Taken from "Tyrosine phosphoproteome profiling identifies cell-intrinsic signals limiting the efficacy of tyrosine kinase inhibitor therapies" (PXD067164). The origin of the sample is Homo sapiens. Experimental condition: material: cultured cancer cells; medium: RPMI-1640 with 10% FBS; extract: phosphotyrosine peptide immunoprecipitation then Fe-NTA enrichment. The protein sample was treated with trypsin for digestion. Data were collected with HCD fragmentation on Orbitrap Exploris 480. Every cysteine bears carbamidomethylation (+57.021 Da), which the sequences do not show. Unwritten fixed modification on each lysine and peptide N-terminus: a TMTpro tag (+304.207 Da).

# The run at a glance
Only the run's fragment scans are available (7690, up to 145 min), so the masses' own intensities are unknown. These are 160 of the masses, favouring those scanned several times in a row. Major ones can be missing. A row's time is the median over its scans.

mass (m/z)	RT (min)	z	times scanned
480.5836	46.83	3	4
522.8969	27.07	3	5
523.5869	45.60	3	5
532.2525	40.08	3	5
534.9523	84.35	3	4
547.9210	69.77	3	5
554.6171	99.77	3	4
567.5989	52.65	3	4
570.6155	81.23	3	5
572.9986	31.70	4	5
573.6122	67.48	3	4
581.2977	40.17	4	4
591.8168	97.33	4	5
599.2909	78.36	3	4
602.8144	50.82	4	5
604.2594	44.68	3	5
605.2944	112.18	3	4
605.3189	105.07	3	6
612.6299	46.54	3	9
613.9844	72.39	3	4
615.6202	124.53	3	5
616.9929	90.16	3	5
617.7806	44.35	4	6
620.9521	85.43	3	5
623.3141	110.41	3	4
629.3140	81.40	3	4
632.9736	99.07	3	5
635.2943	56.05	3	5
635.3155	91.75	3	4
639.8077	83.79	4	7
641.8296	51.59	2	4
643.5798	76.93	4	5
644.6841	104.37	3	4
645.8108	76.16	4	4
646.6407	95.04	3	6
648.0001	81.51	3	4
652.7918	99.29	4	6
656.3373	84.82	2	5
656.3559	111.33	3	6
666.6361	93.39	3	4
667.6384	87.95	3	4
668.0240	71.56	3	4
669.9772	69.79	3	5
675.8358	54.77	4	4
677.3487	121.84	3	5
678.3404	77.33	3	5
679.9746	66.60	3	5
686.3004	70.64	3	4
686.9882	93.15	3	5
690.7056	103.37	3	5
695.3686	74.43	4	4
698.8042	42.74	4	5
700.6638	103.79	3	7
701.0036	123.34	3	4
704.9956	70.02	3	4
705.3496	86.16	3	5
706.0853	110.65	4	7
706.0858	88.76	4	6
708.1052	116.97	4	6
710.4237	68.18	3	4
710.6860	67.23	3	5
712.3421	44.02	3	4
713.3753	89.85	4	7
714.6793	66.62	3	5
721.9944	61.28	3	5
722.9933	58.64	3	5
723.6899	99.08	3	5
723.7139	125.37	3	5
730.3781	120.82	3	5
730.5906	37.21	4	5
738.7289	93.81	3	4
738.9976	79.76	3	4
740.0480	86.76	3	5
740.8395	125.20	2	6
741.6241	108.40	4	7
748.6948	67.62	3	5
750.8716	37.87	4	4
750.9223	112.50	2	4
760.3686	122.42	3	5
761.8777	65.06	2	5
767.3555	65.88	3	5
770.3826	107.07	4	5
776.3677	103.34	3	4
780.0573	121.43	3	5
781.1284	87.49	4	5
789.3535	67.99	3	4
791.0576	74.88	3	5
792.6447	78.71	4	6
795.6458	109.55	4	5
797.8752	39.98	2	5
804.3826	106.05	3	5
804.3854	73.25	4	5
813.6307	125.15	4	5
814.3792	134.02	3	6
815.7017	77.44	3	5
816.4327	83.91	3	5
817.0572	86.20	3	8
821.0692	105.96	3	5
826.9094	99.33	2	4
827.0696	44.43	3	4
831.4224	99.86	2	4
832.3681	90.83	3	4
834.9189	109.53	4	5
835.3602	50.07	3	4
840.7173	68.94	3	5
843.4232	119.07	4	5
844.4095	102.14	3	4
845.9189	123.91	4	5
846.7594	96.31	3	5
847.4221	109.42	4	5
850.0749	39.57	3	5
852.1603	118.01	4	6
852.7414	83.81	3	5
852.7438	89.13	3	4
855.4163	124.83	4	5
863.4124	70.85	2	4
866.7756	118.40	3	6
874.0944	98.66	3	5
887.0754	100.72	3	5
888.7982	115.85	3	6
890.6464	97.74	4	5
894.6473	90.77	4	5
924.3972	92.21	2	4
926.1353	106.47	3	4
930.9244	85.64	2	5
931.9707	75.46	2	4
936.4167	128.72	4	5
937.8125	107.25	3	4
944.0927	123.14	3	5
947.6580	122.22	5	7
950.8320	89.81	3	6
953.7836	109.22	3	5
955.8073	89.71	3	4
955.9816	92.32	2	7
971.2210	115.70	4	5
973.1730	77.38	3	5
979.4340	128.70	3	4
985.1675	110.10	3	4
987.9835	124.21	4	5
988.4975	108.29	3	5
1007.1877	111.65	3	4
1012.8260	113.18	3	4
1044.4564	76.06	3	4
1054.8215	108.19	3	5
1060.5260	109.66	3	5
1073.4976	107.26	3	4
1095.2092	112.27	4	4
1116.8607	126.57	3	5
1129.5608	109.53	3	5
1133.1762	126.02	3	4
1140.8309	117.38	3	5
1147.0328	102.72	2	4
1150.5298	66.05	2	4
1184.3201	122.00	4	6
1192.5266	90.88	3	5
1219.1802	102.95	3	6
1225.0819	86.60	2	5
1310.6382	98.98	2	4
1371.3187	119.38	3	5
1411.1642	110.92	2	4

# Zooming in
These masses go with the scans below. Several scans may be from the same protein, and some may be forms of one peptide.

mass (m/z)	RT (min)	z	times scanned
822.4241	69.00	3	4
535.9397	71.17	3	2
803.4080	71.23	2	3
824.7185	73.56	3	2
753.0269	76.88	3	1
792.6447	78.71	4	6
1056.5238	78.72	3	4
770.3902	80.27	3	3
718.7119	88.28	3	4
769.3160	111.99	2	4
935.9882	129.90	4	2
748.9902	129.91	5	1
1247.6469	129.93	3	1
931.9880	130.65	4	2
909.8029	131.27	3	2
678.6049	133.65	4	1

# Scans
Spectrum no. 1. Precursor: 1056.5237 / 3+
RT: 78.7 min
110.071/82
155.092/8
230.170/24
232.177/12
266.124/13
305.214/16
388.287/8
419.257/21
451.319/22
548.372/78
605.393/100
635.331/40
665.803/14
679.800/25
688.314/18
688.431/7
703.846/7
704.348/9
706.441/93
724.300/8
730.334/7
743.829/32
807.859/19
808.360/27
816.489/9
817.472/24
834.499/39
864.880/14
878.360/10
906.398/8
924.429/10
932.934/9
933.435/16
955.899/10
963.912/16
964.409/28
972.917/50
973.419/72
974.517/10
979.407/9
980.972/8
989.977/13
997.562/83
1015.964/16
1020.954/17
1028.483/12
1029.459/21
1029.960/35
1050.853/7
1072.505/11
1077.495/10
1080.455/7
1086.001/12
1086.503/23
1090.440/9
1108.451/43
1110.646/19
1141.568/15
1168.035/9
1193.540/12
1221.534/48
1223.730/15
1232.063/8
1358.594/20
What it could be:
1. NTDY[Phospho]TELHQQNTDLIYQTGPK 0.99
Source protein: Golgin subfamily A member 5 (GOLGA5, Q8TBA6)
Ions assigned: y3 (605.393), y4 (706.441), y6 (997.562), H immonium (110.071), y2 (548.372), b13++ M+1 (973.419), b13++ (972.917), b7 (1221.534), b6 (1108.451), b3 (635.331), y5 (834.499), b14++ M+1 (1029.960), b9++ (743.829), b13-NH3++ (964.409), b10++ M+1 (808.360), b8++ (679.800), y5-NH3 (817.472), b15++ M+1 (1086.503), y1 (451.319), b14++ (1029.459), b1 (419.257), b8 (1358.594), y7 (1110.646), b10++ (807.859), b14-NH3++ (1020.954), b13-H2O++ (963.912), whole tag (305.214), y8 (1223.730), b11++ (864.880), int. HQ (266.124), a7 (1193.540), b15++ (1086.001), b4 (878.360), b15-NH3++ (1077.495), b5 (979.407), y5-H2O (816.489), b6-H2O (1090.440), b12-H2O++ (906.398), a6 (1080.455), y4-H2O (688.431), precursor-NH3+++ (1050.853)

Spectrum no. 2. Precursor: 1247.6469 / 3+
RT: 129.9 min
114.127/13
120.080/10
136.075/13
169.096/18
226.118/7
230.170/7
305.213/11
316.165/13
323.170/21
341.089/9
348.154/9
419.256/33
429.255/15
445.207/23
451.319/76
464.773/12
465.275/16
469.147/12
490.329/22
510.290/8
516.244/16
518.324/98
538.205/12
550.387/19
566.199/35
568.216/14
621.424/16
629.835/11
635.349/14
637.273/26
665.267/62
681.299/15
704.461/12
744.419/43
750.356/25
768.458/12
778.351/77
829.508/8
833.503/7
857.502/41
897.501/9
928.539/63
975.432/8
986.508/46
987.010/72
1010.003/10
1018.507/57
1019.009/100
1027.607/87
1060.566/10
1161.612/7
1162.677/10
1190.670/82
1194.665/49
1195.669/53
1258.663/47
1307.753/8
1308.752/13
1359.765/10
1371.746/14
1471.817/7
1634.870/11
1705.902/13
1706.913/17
What it could be:
1. NVPEIAVYPAFEAPPQY[Phospho]VLPTYEM[Oxidation]AVK 0.99
Source protein: Lysosomal-associated transmembrane protein 4A (LAPTM4A, Q15012)
Ions assigned: y14++ M+1 (1019.009), b2 (518.324), b7 (1027.607), b8 (1190.670), int. PPQY[Phospho]VL (778.351), y1 (451.319), y14-CH4SO++ M+1 (987.010), b6 (928.539), int. PPQY[Phospho]V (665.267), y14++ (1018.507), y8-CH4SO M+1 (1195.669), y8-CH4SO (1194.665), y8 (1258.663), y14-CH4SO++ (986.508), b4 (744.419), b5 (857.502), int. PPQY[Phospho] (566.199), b1 (419.256), int. PAFE (445.207), a2 (490.329), int. PPQ (323.170), y2 (550.387), int. PA (169.096), b13 M+1 (1706.913), y3 (621.424), int. PAFEA (516.244), int. PQY[Phospho]VL (681.299), int. PQY[Phospho]V (568.216), y9 (1371.746), Y immonium (136.075), int. PAF (316.165), b13 (1705.902), int. PQY[Phospho] (469.147), y4-CH4SO (704.461), y4 (768.458), y8++ (629.835), whole tag (305.213), b12 (1634.870), y14-NH3++ (1010.003), F immonium (120.080), a8 (1162.677), y6 (1060.566), int. AFE (348.154), y5 (897.501), a5 (829.508), int. PEIAV (510.290), y9-CH4SO (1307.753), int. PQ (226.118), y7 (1161.612), y5-CH4SO (833.503)

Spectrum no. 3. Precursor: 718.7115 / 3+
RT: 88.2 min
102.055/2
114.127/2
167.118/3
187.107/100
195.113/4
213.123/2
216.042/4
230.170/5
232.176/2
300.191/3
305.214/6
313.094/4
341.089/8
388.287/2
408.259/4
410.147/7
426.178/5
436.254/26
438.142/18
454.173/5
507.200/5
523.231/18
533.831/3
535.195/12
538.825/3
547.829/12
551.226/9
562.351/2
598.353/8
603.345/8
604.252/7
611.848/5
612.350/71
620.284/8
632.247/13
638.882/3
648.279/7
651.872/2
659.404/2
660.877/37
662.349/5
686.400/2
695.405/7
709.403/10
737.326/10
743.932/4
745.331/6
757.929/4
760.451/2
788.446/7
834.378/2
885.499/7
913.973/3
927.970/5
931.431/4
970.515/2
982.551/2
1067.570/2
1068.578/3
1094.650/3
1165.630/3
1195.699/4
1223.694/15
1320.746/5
What it could be:
1. MPEKEPPPPY[Phospho]LPA 0.99
Source protein: Lysosomal-associated transmembrane protein 4A (LAPTM4A, Q15012)
Ions assigned: y2 (187.107), b5++ (612.350), b6++ (660.877), b1 (436.254), int. PPY[Phospho] (438.142), b5 (1223.694), int. PPPPY[Phospho] (632.247), b4++ (547.829), int. PPPY[Phospho] (535.195), y6 (737.326), b7++ (709.403), int. PPY[Phospho]L (551.226), b5-H2O++ (603.345), int. PY[Phospho] (341.089), int. PEKE (788.446), int. PEKEP (885.499), int. PPPY[Phospho]L (648.279), int. PPPPY[Phospho]L (745.331), whole tag (305.214), b10++ (927.970), b6 (1320.746), b3 (662.349), int. PY[Phospho]L (454.173), a1 (408.259), int. PP (195.113), Y(ph) immonium (216.042), y8 (931.431), a5 (1195.699), b8++ (757.929), int. PY[Phospho]-CO (313.094), y3 (300.191), b4 (1094.650), b4-H2O++ (538.825), int. PP-CO (167.118), b6-H2O++ (651.872), int. PEK (659.404), y7 (834.378), int. PEKEPP (982.551), E immonium (102.055), int. EK (562.351)

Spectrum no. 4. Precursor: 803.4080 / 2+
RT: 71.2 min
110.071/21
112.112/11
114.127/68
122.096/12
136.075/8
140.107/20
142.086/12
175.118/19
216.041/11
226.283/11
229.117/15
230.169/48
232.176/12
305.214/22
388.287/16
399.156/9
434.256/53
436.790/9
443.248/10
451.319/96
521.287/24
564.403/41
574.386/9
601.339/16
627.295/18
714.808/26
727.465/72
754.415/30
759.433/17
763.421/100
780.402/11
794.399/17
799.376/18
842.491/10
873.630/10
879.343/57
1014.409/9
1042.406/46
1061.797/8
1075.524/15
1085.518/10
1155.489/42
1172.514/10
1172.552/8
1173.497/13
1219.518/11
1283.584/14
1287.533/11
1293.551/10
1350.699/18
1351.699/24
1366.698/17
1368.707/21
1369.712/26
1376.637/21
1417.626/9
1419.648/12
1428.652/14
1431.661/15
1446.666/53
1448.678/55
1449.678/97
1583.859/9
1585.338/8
What it could be:
1. ESY[Phospho]DYLK 0.99
Source protein: Vacuolar protein sorting-associated protein 29 (VPS29, Q9UBQ0)
Ions assigned: y1 (451.319), y3 (727.465), b4 (879.343), b1 (434.256), b5 (1042.406), b6 (1155.489), y2 (564.403), precursor-H3PO4++ (754.415), b2 (521.287), whole tag (305.214), precursor-H2O++ (794.399), Y(ph) immonium (216.041), y4 (842.491), y5 (1085.518), a5 (1014.409), y6 (1172.552), Y immonium (136.075)

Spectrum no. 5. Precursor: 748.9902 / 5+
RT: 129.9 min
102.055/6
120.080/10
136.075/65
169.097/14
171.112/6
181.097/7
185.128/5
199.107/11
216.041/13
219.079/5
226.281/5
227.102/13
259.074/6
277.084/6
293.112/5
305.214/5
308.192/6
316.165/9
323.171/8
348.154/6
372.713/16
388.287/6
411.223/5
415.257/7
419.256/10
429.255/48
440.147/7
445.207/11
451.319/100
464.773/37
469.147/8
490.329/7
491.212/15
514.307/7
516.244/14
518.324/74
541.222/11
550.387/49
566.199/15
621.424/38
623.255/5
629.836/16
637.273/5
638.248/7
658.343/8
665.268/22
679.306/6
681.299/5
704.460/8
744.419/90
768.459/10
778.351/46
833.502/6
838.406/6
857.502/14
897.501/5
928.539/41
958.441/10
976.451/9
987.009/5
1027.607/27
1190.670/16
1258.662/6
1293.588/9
Same neutral mass as scan 2, in a different charge state and at about the same time. The peaks in common include scan 2's b8, y1, y2, y3, y4, y5, y8 and y8++.
What it could be:
1. NVPEIAVYPAFEAPPQY[Phospho]VLPTYEM[Oxidation]AVK 0.95
Source protein: Lysosomal-associated transmembrane protein 4A (LAPTM4A, Q15012)
Ions assigned: y1 (451.319), b4 (744.419), b2 (518.324), Y immonium (136.075), y2 (550.387), int. PPQY[Phospho]VL (778.351), b6 (928.539), y3 (621.424), b7 (1027.607), int. PPQY[Phospho]V (665.268), y8++ (629.836), b8 (1190.670), int. PPQY[Phospho] (566.199), int. PTYE (491.212), b5 (857.502), int. PA (169.097), int. PAFEA (516.244), int. PE (227.102), Y(ph) immonium (216.041), int. PAFE (445.207), int. PT (199.107), y4 (768.459), b1 (419.256), F immonium (120.080), int. PAF (316.165), int. PQY[Phospho] (469.147), y4-CH4SO (704.460), int. PPQ (323.171), int. YEM[Oxidation] (440.147), int. PT-H2O (181.097), int. PTYEM[Oxidation] (638.248), a2 (490.329), y5-CH4SO (833.502), y8 (1258.662), E immonium (102.055), int. AV (171.112), int. AFE (348.154), int. EM[Oxidation]-H2O (259.074), int. EM[Oxidation] (277.084), y5 (897.501), int. IA (185.128), int. PEIA (411.223), whole tag (305.214), int. YE (293.112), int. M[Oxidation]A (219.079), int. PQY[Phospho]VL (681.299)

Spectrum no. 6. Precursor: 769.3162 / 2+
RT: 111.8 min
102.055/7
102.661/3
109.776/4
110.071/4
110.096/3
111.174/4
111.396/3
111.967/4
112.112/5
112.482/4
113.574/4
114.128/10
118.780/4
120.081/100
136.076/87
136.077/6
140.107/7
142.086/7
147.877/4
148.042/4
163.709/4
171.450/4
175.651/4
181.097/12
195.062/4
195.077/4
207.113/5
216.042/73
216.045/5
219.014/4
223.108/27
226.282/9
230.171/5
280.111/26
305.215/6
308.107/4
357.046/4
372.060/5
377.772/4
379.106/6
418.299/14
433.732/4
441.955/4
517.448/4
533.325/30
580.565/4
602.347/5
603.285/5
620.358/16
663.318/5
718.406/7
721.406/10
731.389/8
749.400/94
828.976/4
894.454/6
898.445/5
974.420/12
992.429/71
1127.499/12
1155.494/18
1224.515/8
What it could be:
1. LDSEY[Phospho]YCFG 0.98
Source protein: Leucine rich adaptor protein 1-like (LURAP1L, Q8IV03)
Ions assigned: F immonium (120.081), b4 (749.400), Y immonium (136.076), Y(ph) immonium (216.042), b5 (992.429), b2 (533.325), y2 (223.108), int. CF-CO (280.111), b6 (1155.494), b3 (620.358), b1 (418.299), b5-H2O (974.420), a6 (1127.499), a4 (721.406), b4-H2O (731.389), E immonium (102.055), whole tag (305.215), b3-H2O (602.347), int. CF (308.107)

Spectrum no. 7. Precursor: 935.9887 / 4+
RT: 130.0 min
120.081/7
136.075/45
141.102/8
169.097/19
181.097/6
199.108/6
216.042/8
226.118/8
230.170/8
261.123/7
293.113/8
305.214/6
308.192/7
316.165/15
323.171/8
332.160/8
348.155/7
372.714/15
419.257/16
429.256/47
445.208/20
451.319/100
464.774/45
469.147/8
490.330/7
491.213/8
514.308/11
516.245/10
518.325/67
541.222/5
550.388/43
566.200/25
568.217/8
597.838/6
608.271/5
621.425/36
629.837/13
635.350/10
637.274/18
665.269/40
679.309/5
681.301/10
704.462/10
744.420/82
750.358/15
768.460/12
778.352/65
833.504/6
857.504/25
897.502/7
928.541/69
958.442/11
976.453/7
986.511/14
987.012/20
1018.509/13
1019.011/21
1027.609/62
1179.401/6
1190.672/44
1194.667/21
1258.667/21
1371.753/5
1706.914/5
Same neutral mass as scan 2, at another charge and at about the same time. Shared peaks include that scan's y2, y3, y4, y5, y8, y8++, y9 and y14++.
What it could be:
1. NVPEIAVYPAFEAPPQY[Phospho]VLPTYEM[Oxidation]AVK 0.99
Source protein: Lysosomal-associated transmembrane protein 4A (LAPTM4A, Q15012)
Ions assigned: y1 (451.319), b4 (744.420), b6 (928.541), b2 (518.325), int. PPQY[Phospho]VL (778.352), b7 (1027.609), Y immonium (136.075), b8 (1190.672), y2 (550.388), int. PPQY[Phospho]V (665.269), y3 (621.425), int. PPQY[Phospho] (566.200), b5 (857.504), y14++ M+1 (1019.011), y8-CH4SO (1194.667), y8 (1258.667), y14-CH4SO++ M+1 (987.012), int. PAFE (445.208), int. PA (169.097), b1 (419.257), int. PAF (316.165), y14-CH4SO++ (986.511), y14++ (1018.509), y8++ (629.837), y4 (768.460), int. PAFEA (516.245), int. PQY[Phospho]VL (681.301), y4-CH4SO (704.462), int. PQ (226.118), int. PQY[Phospho] (469.147), int. PQY[Phospho]V (568.217), Y(ph) immonium (216.042), int. YPA (332.160), int. PA-CO (141.102), int. YE (293.113), int. PPQ (323.171), int. PTYE (491.213), F immonium (120.081), y5 (897.502), a2 (490.330), int. YP (261.123), int. AFE (348.155), int. PT (199.108), whole tag (305.214), y8-CH4SO++ (597.838), y5-CH4SO (833.504), int. PT-H2O (181.097), y9 (1371.753)

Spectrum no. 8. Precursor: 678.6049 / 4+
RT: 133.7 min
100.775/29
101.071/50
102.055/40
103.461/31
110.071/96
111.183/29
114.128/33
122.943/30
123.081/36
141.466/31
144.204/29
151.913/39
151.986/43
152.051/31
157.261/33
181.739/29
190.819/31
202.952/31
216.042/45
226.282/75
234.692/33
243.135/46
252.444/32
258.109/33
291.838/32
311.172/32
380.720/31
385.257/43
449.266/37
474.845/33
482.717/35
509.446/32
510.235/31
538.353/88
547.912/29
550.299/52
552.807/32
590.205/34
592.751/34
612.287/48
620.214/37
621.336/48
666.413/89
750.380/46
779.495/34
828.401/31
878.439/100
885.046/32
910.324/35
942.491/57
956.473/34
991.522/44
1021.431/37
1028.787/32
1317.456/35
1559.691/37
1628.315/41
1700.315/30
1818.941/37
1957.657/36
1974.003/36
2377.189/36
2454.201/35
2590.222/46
What it could be:
1. NMAEQIIQEIY[Phospho]SQIQSK 0.90
2. NMAEQIIQEIYS[Phospho]QIQSK 0.10
Source protein: Transketolase (TKT, P29401)
Ions assigned (first sequence): b5 (878.439), y3 (666.413), y2 (538.353), b2 (550.299), Q immonium (101.071), b3 (621.336), b4 (750.380), Y(ph) immonium (216.042), b6 (991.522), E immonium (102.055), y4 (779.495)

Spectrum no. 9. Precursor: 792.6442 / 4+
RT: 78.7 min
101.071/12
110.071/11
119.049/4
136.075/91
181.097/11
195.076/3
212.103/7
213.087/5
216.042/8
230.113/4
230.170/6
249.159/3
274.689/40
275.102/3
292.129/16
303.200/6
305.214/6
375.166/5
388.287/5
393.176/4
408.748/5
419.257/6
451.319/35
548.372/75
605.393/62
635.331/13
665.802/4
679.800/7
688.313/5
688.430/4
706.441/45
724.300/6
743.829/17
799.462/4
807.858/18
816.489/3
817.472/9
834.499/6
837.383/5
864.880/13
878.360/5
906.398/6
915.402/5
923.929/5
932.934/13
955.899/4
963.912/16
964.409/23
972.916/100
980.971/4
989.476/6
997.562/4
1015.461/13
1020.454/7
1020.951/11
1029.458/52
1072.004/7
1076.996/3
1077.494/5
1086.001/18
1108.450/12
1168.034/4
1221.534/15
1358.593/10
Same neutral mass as scan 1, at another charge and at about the same time. Recurring here: that scan's b14++, b15++, y1, y2, y3, y4, y5 and y6.
What it could be:
1. NTDY[Phospho]TELHQQNTDLIYQTGPK 0.99
Source protein: Golgin subfamily A member 5 (GOLGA5, Q8TBA6)
Ions assigned: b13++ (972.916), Y immonium (136.075), y2 (548.372), y3 (605.393), b14++ (1029.458), y4 (706.441), y2++ (274.689), y1 (451.319), b13-NH3++ (964.409), b10++ (807.858), b15++ (1086.001), b9++ (743.829), b13-H2O++ (963.912), int. YQ (292.129), b7 (1221.534), b11++ (864.880), b3 (635.331), b6 (1108.450), Q immonium (101.071), H immonium (110.071), b14-NH3++ (1020.951), b8 (1358.593), y5-NH3 (817.472), Y(ph) immonium (216.042), b8++ (679.800), b14-H2O++ (1020.454), int. QT-H2O (212.103), b12-H2O++ (906.398), y3++ (303.200), y5 (834.499), whole tag (305.214), b1 (419.257), b4 (878.360), b15-NH3++ (1077.494), y5-H2O++ (408.748), b12++ (915.402), int. YQT-H2O (375.166), int. QT (230.113), y6 (997.562), y4-H2O (688.430), int. YQT (393.176), y5-H2O (816.489), b15-H2O++ (1076.996)

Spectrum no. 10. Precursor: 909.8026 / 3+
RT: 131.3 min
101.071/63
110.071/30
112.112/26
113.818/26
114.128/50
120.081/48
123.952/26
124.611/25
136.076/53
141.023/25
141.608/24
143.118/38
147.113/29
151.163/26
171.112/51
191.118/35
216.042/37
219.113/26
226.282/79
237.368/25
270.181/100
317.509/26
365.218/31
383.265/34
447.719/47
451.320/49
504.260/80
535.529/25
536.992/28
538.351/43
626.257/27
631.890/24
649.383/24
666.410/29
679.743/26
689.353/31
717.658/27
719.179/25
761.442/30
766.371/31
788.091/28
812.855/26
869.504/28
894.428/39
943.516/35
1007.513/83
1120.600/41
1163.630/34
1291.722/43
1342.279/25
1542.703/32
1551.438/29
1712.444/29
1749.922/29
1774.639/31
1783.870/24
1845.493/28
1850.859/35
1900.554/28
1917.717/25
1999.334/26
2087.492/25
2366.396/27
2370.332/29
Compared with scan 8, this peptide measures about 16.00 Da heavier. Recurring here: that scan's y2 and y3. Moved by the same mass: scan 8's b4 to 766.371, b5 to 894.428, b6 to 1007.513.
What it could be:
1. NM[Oxidation]AEQIIQEIY[Phospho]SQIQSK 0.70
2. NM[Oxidation]AEQIIQEIYS[Phospho]QIQSK 0.20
Source protein: Transketolase (TKT, P29401)
Ions assigned (first sequence): b6 (1007.513), Q immonium (101.071), Y immonium (136.076), y1 (451.320), y2 (538.351), b7 (1120.600), b5 (894.428), Y(ph) immonium (216.042), b6-CH4SO (943.516), b4 (766.371), y3 (666.410), y3-NH3 (649.383)

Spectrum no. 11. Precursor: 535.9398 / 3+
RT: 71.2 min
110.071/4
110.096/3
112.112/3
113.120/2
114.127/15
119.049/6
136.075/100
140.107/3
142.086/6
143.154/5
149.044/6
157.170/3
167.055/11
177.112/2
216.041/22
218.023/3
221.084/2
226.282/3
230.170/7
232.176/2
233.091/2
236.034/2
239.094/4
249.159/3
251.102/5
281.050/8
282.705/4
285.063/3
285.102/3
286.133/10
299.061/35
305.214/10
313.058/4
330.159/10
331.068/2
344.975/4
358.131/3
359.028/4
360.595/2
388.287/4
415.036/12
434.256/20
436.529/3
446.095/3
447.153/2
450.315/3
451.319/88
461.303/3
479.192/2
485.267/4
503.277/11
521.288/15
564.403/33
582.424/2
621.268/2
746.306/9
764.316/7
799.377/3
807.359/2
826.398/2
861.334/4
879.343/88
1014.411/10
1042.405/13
The same neutral mass as scan 4, at another charge and at about the same time. The peaks in common include scan 4's b1, b2, b4, b5, y1 and y2.
What it could be:
1. ESY[Phospho]DYLK 0.99
Source protein: Vacuolar protein sorting-associated protein 29 (VPS29, Q9UBQ0)
Ions assigned: Y immonium (136.075), y1 (451.319), b4 (879.343), y2 (564.403), Y(ph) immonium (216.041), b1 (434.256), b2 (521.288), b5 (1042.405), precursor-H3PO4+++ (503.277), whole tag (305.214), a5 (1014.411), b3-H2O (746.306), b3 (764.316), y2++ (282.705), int. SY[Phospho]-H2O (313.058), b4-H2O (861.334), int. SY[Phospho]D (446.095), int. SY[Phospho] (331.068)

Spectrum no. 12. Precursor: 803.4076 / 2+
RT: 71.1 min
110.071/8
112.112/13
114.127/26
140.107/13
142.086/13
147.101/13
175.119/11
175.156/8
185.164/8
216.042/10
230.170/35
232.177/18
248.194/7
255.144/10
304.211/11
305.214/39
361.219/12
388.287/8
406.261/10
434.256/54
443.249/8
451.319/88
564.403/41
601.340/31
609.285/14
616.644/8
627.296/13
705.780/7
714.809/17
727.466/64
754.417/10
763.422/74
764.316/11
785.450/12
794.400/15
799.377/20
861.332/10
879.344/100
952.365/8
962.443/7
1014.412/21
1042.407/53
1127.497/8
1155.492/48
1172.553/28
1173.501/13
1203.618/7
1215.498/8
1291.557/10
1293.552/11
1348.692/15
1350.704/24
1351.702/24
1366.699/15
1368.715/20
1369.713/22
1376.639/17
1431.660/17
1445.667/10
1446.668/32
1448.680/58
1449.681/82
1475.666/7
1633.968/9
Same precursor as scan 4 and at about the same time. The peaks in common include that scan's b1, b4, b5, b6, y1, y2, y3 and y6.
What it could be:
1. ESY[Phospho]DYLK 0.99
Source protein: Vacuolar protein sorting-associated protein 29 (VPS29, Q9UBQ0)
Ions assigned: b4 (879.344), y1 (451.319), y3 (727.466), b1 (434.256), b5 (1042.407), b6 (1155.492), y2 (564.403), whole tag (305.214), y6 (1172.553), a5 (1014.412), precursor-H2O++ (794.400), b3 (764.316), precursor-H3PO4++ (754.417), a1 (406.261), Y(ph) immonium (216.042), b4-H2O (861.332), a6 (1127.497)

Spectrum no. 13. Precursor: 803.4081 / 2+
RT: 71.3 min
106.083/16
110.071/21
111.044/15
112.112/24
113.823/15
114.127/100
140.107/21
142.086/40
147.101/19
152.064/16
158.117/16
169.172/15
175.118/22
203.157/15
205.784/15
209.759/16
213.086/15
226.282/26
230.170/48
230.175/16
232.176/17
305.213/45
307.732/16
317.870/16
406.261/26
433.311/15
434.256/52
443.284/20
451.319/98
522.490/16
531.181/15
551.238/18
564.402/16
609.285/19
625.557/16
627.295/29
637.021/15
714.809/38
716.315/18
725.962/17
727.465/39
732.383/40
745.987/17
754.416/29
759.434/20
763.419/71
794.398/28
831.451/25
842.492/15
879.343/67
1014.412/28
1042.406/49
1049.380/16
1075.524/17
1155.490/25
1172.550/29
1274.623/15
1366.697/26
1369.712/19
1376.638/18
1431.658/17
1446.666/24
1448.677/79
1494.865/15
The same precursor as scan 4 and at about the same time. The peaks in common include that scan's b4, b5, b6, y1, y2, y3, y4 and y6.
What it could be:
1. ESY[Phospho]DYLK 0.99
Source protein: Vacuolar protein sorting-associated protein 29 (VPS29, Q9UBQ0)
Ions assigned: y1 (451.319), b4 (879.343), b1 (434.256), b5 (1042.406), whole tag (305.213), y3 (727.465), precursor-H3PO4++ (754.416), y6 (1172.550), a5 (1014.412), precursor-H2O++ (794.398), a1 (406.261), b6 (1155.490), y2 (564.402), y1-H2O (433.311), y4 (842.492)

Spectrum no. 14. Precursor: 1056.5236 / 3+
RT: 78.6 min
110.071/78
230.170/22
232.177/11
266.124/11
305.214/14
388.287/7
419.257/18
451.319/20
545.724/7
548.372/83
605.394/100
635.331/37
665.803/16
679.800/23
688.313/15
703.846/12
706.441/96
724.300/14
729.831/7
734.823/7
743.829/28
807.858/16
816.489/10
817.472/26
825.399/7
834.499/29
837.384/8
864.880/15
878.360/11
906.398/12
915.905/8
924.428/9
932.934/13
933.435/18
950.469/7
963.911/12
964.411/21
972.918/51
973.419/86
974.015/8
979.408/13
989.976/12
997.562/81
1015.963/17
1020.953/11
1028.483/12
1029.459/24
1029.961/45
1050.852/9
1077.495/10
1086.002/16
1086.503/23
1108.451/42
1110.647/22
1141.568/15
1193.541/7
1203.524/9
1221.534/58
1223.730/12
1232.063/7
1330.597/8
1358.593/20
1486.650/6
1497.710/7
The same precursor as scan 1 and at about the same time. The peaks in common include that scan's y1, y2, y3, y4, y5, y6, y7 and y8.
What it could be:
1. NTDY[Phospho]TELHQQNTDLIYQTGPK 0.99
Source protein: Golgin subfamily A member 5 (GOLGA5, Q8TBA6)
Ions assigned: y3 (605.394), y4 (706.441), b13++ M+1 (973.419), y2 (548.372), y6 (997.562), H immonium (110.071), b7 (1221.534), b13++ (972.918), b14++ M+1 (1029.961), b6 (1108.451), b3 (635.331), y5 (834.499), b9++ (743.829), y5-NH3 (817.472), b14++ (1029.459), b15++ M+1 (1086.503), b8++ (679.800), y7 (1110.647), b13-NH3++ (964.411), y1 (451.319), b8 (1358.593), b1 (419.257), b10++ (807.858), b15++ (1086.002), b11++ (864.880), whole tag (305.214), b5 (979.408), b13-H2O++ (963.911), y8 (1223.730), b12-H2O++ (906.398), int. HQ (266.124), b14-NH3++ (1020.953), b4 (878.360), b15-NH3++ (1077.495), y5-H2O (816.489), precursor-NH3+++ (1050.852), b7-H2O (1203.524), y14++ (974.015), a8 (1330.597), a7 (1193.541), b9-H2O++ (734.823), b9 (1486.650)

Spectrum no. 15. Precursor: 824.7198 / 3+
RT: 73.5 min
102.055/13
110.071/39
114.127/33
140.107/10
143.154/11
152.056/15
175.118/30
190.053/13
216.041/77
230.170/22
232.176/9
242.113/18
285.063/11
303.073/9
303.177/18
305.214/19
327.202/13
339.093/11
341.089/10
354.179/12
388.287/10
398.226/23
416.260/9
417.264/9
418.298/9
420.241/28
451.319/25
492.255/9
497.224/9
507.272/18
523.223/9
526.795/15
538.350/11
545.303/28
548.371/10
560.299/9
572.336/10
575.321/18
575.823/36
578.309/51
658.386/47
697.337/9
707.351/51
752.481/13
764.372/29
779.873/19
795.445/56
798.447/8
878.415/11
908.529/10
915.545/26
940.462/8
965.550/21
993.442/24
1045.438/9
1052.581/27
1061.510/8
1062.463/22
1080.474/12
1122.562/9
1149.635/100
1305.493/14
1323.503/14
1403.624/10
What it could be:
1. DSAEGNDSY[Phospho]PSGIHLELQR 0.98
Source protein: Sulfate transporter (SLC26A2, P50443)
Ions assigned: y10 (1149.635), Y(ph) immonium (216.041), y6 (795.445), b4 (707.351), b3 (578.309), y5 (658.386), H immonium (110.071), y1 (175.118), b5 (764.372), y4 (545.303), b1 (420.241), y9 (1052.581), b7 (993.442), y6++ (398.226), b8-H2O (1062.463), y8 (965.550), whole tag (305.214), y2 (303.177), y10++ (575.321), b2 (507.272), int. PSG (242.113), y9++ (526.795), b9-H2O (1305.493), b9 (1323.503), E immonium (102.055), b8 (1080.474), b6 (878.415), y7 (908.529), int. Y[Phospho]P (341.089), y3 (416.260), b3-H2O (560.299), int. PSGIH (492.255)

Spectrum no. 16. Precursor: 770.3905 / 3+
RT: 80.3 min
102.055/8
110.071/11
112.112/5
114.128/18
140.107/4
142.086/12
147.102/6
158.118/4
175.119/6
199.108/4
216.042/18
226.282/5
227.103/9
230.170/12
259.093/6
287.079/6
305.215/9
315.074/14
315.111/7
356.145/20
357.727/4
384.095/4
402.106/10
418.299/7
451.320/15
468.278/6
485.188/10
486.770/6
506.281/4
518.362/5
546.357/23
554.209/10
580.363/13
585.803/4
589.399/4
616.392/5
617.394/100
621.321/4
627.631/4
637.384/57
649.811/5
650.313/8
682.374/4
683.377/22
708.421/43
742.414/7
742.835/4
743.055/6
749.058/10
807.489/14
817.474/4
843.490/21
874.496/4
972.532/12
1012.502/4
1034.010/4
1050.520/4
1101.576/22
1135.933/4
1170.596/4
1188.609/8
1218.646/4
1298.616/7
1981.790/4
What it could be:
1. LGAAPEEESAY[Phospho]VAGEK 0.95
Source protein: NSFL1 cofactor p47 (NSFL1C, Q9UNZ2)
Ions assigned: b4 (617.394), y3 (637.384), y4 (708.421), b3 (546.357), b8 (1101.576), b6 (843.490), int. PEE (356.145), Y(ph) immonium (216.042), y1 (451.320), int. AY[Phospho] (315.074), y5 (807.489), y2 (580.363), b7 (972.532), int. PEEE (485.188), int. SAY[Phospho] (402.106), whole tag (305.215), int. PE (227.103), E immonium (102.055), b9 (1188.609), b1 (418.299), int. EE (259.093), int. AY[Phospho]-CO (287.079), a3 (518.362), a4 (589.399), y6 (1050.520), int. PE-CO (199.108), b9-H2O (1170.596), int. SAY[Phospho]-H2O (384.095)

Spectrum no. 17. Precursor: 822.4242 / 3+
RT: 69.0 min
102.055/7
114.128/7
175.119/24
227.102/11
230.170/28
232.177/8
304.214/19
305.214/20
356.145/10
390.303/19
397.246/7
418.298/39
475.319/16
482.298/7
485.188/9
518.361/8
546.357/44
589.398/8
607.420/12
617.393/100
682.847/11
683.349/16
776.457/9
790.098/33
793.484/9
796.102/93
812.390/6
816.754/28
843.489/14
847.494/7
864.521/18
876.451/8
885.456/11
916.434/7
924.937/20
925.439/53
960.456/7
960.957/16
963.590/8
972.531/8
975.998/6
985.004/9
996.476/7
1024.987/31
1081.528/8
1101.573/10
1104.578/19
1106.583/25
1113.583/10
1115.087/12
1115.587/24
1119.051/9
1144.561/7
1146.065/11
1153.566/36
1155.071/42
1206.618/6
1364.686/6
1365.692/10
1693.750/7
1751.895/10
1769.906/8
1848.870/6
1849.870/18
Compared with scan 16, the neutral mass is about 156.10 Da heavier. Shared peaks include scan 16's b1, b3, b4, b6, b7 and b8. Moved by the same mass: that scan's y1 to 607.420 (y2 here), y3 to 793.484 (y4 here), y4 to 864.521 (y5 here), y5 to 963.590 (y6 here), y6 to 1206.618 (y7 here).
What it could be:
1. LGAAPEEESAY[Phospho]VAGEKR 0.99
Source protein: NSFL1 cofactor p47 (NSFL1C, Q9UNZ2)
Ions assigned: b4 (617.393), b3 (546.357), b1 (418.298), precursor-NH3+++ (816.754), y1 (175.119), y13++ (924.937), whole tag (305.214), y2++ (304.214), a1 (390.303), y5 (864.521), b2 (475.319), y9++ M+1 (683.349), b6 (843.489), y2 (607.420), y9++ (682.847), b16++ (1146.065), int. PE (227.102), int. PEE (356.145), b8 (1101.573), y9 M+1 (1365.692), y4 (793.484), y4-NH3 (776.457), int. PEEE (485.188), b7 (972.531), y6 (963.590), a4 (589.398), a3 (518.361), y6++ (482.298), E immonium (102.055), y5-NH3 (847.494), y14++ (960.456), y4++ (397.246), y9 (1364.686), y13 (1848.870), y7 (1206.618)

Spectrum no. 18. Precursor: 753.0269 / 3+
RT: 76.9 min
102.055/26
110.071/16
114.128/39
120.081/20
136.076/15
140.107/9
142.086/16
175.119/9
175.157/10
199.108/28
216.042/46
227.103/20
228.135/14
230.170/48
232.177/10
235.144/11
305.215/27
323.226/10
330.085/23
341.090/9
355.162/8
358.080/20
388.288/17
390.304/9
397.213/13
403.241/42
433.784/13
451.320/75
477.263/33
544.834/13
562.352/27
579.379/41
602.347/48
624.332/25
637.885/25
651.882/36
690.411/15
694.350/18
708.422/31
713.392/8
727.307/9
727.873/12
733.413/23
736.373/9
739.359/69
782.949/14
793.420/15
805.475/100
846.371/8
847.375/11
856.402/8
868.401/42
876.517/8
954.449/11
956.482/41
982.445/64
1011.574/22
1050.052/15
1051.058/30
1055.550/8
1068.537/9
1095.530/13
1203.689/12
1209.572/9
What it could be:
1. GDFDENLNY[Phospho]PEQK 0.99
Source protein: Vacuolar protein sorting-associated protein 29 (VPS29, Q9UBQ0)
Ions assigned: y4 (805.475), y1 (451.320), b4 (739.359), b6 (982.445), Y(ph) immonium (216.042), y4++ (403.241), b5 (868.401), y2 (579.379), b2 (477.263), y3 (708.422), int. PE-CO (199.108), y2-NH3 (562.352), whole tag (305.215), E immonium (102.055), b3 (624.332), int. NY[Phospho]-CO (330.085), F immonium (120.081), int. PE (227.103), int. NY[Phospho] (358.080), y3-H2O (690.411), Y immonium (136.076), int. NL (228.135), b7 (1095.530), a6 (954.449), int. Y[Phospho]P (341.090), b8 (1209.572), int. PEQ (355.162)

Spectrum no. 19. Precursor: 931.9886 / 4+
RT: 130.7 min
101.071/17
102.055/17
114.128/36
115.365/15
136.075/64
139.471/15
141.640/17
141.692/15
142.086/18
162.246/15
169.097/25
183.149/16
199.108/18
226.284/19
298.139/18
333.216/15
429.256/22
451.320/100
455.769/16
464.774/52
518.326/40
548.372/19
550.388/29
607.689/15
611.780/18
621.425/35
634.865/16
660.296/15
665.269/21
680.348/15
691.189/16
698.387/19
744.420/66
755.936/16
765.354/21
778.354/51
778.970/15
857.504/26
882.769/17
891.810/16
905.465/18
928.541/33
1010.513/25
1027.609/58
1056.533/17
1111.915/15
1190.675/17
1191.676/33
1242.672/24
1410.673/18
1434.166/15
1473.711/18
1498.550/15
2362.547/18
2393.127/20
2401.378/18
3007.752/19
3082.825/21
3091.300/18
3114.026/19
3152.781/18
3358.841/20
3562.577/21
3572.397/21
Compared with scan 5, this peptide measures about 15.99 Da lighter. The peaks in common include that scan's b4, b5, b6, b7, b8, y1, y2 and y3. Shifted by that mass: scan 5's y8 to 1242.672.
What it could be:
1. NVPEIAVYPAFEAPPQY[Phospho]VLPTYEMAVK 0.85
2. NVPEIAVYPAFEAPPQYVLPTY[Phospho]EMAVK 0.05
Source protein: Lysosomal-associated transmembrane protein 4A (LAPTM4A, Q15012)
Ions assigned (first sequence): y1 (451.320), b4 (744.420), Y immonium (136.075), b7 (1027.609), int. PPQY[Phospho]VL (778.354), b2 (518.326), y3 (621.425), b6 (928.541), y2 (550.388), b5 (857.504), y14++ (1010.513), y8 (1242.672), int. PPQY[Phospho]V (665.269), int. EAP (298.139), Q immonium (101.071), b8 (1190.675), E immonium (102.055)

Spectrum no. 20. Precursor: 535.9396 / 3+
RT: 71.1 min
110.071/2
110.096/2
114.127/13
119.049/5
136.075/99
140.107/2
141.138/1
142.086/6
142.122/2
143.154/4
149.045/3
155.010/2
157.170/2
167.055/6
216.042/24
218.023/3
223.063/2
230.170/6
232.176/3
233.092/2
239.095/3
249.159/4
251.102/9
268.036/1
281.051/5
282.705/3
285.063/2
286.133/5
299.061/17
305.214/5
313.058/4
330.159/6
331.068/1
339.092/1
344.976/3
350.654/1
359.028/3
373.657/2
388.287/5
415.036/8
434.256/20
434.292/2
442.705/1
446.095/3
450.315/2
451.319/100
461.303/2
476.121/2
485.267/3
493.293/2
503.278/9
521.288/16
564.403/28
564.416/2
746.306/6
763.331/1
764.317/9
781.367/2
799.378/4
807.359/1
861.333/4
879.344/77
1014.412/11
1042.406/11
Same precursor as scan 11 and at about the same time. Recurring here: scan 11's b1, b2, b3, b4, b5, y1, y2 and y2++.
What it could be:
1. ESY[Phospho]DYLK 0.99
Source protein: Vacuolar protein sorting-associated protein 29 (VPS29, Q9UBQ0)
Ions assigned: y1 (451.319), Y immonium (136.075), b4 (879.344), y2 (564.403), Y(ph) immonium (216.042), b1 (434.256), b2 (521.288), b5 (1042.406), a5 (1014.412), b3 (764.317), precursor-H3PO4+++ (503.278), b3-H2O (746.306), whole tag (305.214), b4-H2O (861.333), int. SY[Phospho]-H2O (313.058), y2++ (282.705), int. SY[Phospho]D (446.095), y1-NH3 (434.292), a2 (493.293), int. SY[Phospho] (331.068)

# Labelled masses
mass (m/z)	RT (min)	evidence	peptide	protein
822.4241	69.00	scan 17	LGAAPEEESAY[Phospho]VAGEKR	NSFL1C
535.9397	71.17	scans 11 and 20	ESY[Phospho]DYLK	VPS29
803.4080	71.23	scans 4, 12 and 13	ESY[Phospho]DYLK	VPS29
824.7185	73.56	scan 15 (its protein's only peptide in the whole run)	DSAEGNDSY[Phospho]PSGIHLELQR	SLC26A2 (rests on one peptide)
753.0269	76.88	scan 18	GDFDENLNY[Phospho]PEQK	VPS29
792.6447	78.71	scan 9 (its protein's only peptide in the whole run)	NTDY[Phospho]TELHQQNTDLIYQTGPK	GOLGA5 (rests on one peptide)
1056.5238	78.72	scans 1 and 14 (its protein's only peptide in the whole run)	NTDY[Phospho]TELHQQNTDLIYQTGPK	GOLGA5 (rests on one peptide)
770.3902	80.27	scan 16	LGAAPEEESAY[Phospho]VAGEK	NSFL1C
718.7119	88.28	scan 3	MPEKEPPPPY[Phospho]LPA	LAPTM4A
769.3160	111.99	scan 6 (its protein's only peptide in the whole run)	LDSEY[Phospho]YCFG	LURAP1L (rests on one peptide)
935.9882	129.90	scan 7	NVPEIAVYPAFEAPPQY[Phospho]VLPTYEM[Oxidation]AVK	LAPTM4A
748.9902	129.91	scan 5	NVPEIAVYPAFEAPPQY[Phospho]VLPTYEM[Oxidation]AVK	LAPTM4A
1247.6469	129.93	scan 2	NVPEIAVYPAFEAPPQY[Phospho]VLPTYEM[Oxidation]AVK	LAPTM4A
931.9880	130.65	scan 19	NVPEIAVYPAFEAPPQY[Phospho]VLPTYEMAVK (site uncertain)	LAPTM4A
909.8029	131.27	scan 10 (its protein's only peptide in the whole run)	NM[Oxidation]AEQIIQEIY[Phospho]SQIQSK (site uncertain)	TKT (rests on one peptide)
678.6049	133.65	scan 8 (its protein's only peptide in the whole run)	NMAEQIIQEIY[Phospho]SQIQSK (site uncertain)	TKT (rests on one peptide)

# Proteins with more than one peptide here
- Scans 2, 3, 5, 7 and 19: 2 peptides of Lysosomal-associated transmembrane protein 4A (LAPTM4A, Q15012). These scans cover residues 194-233 of its 233 residues.
- Scans 4, 11, 12, 13, 18 and 20: 2 peptides of Vacuolar protein sorting-associated protein 29 (VPS29, Q9UBQ0). These scans cover residues 44-50 and 61-73 of its 182 residues.
- Scans 16 and 17: 2 peptides of NSFL1 cofactor p47 (NSFL1C, Q9UNZ2). These scans cover residues 157-173 of its 370 residues.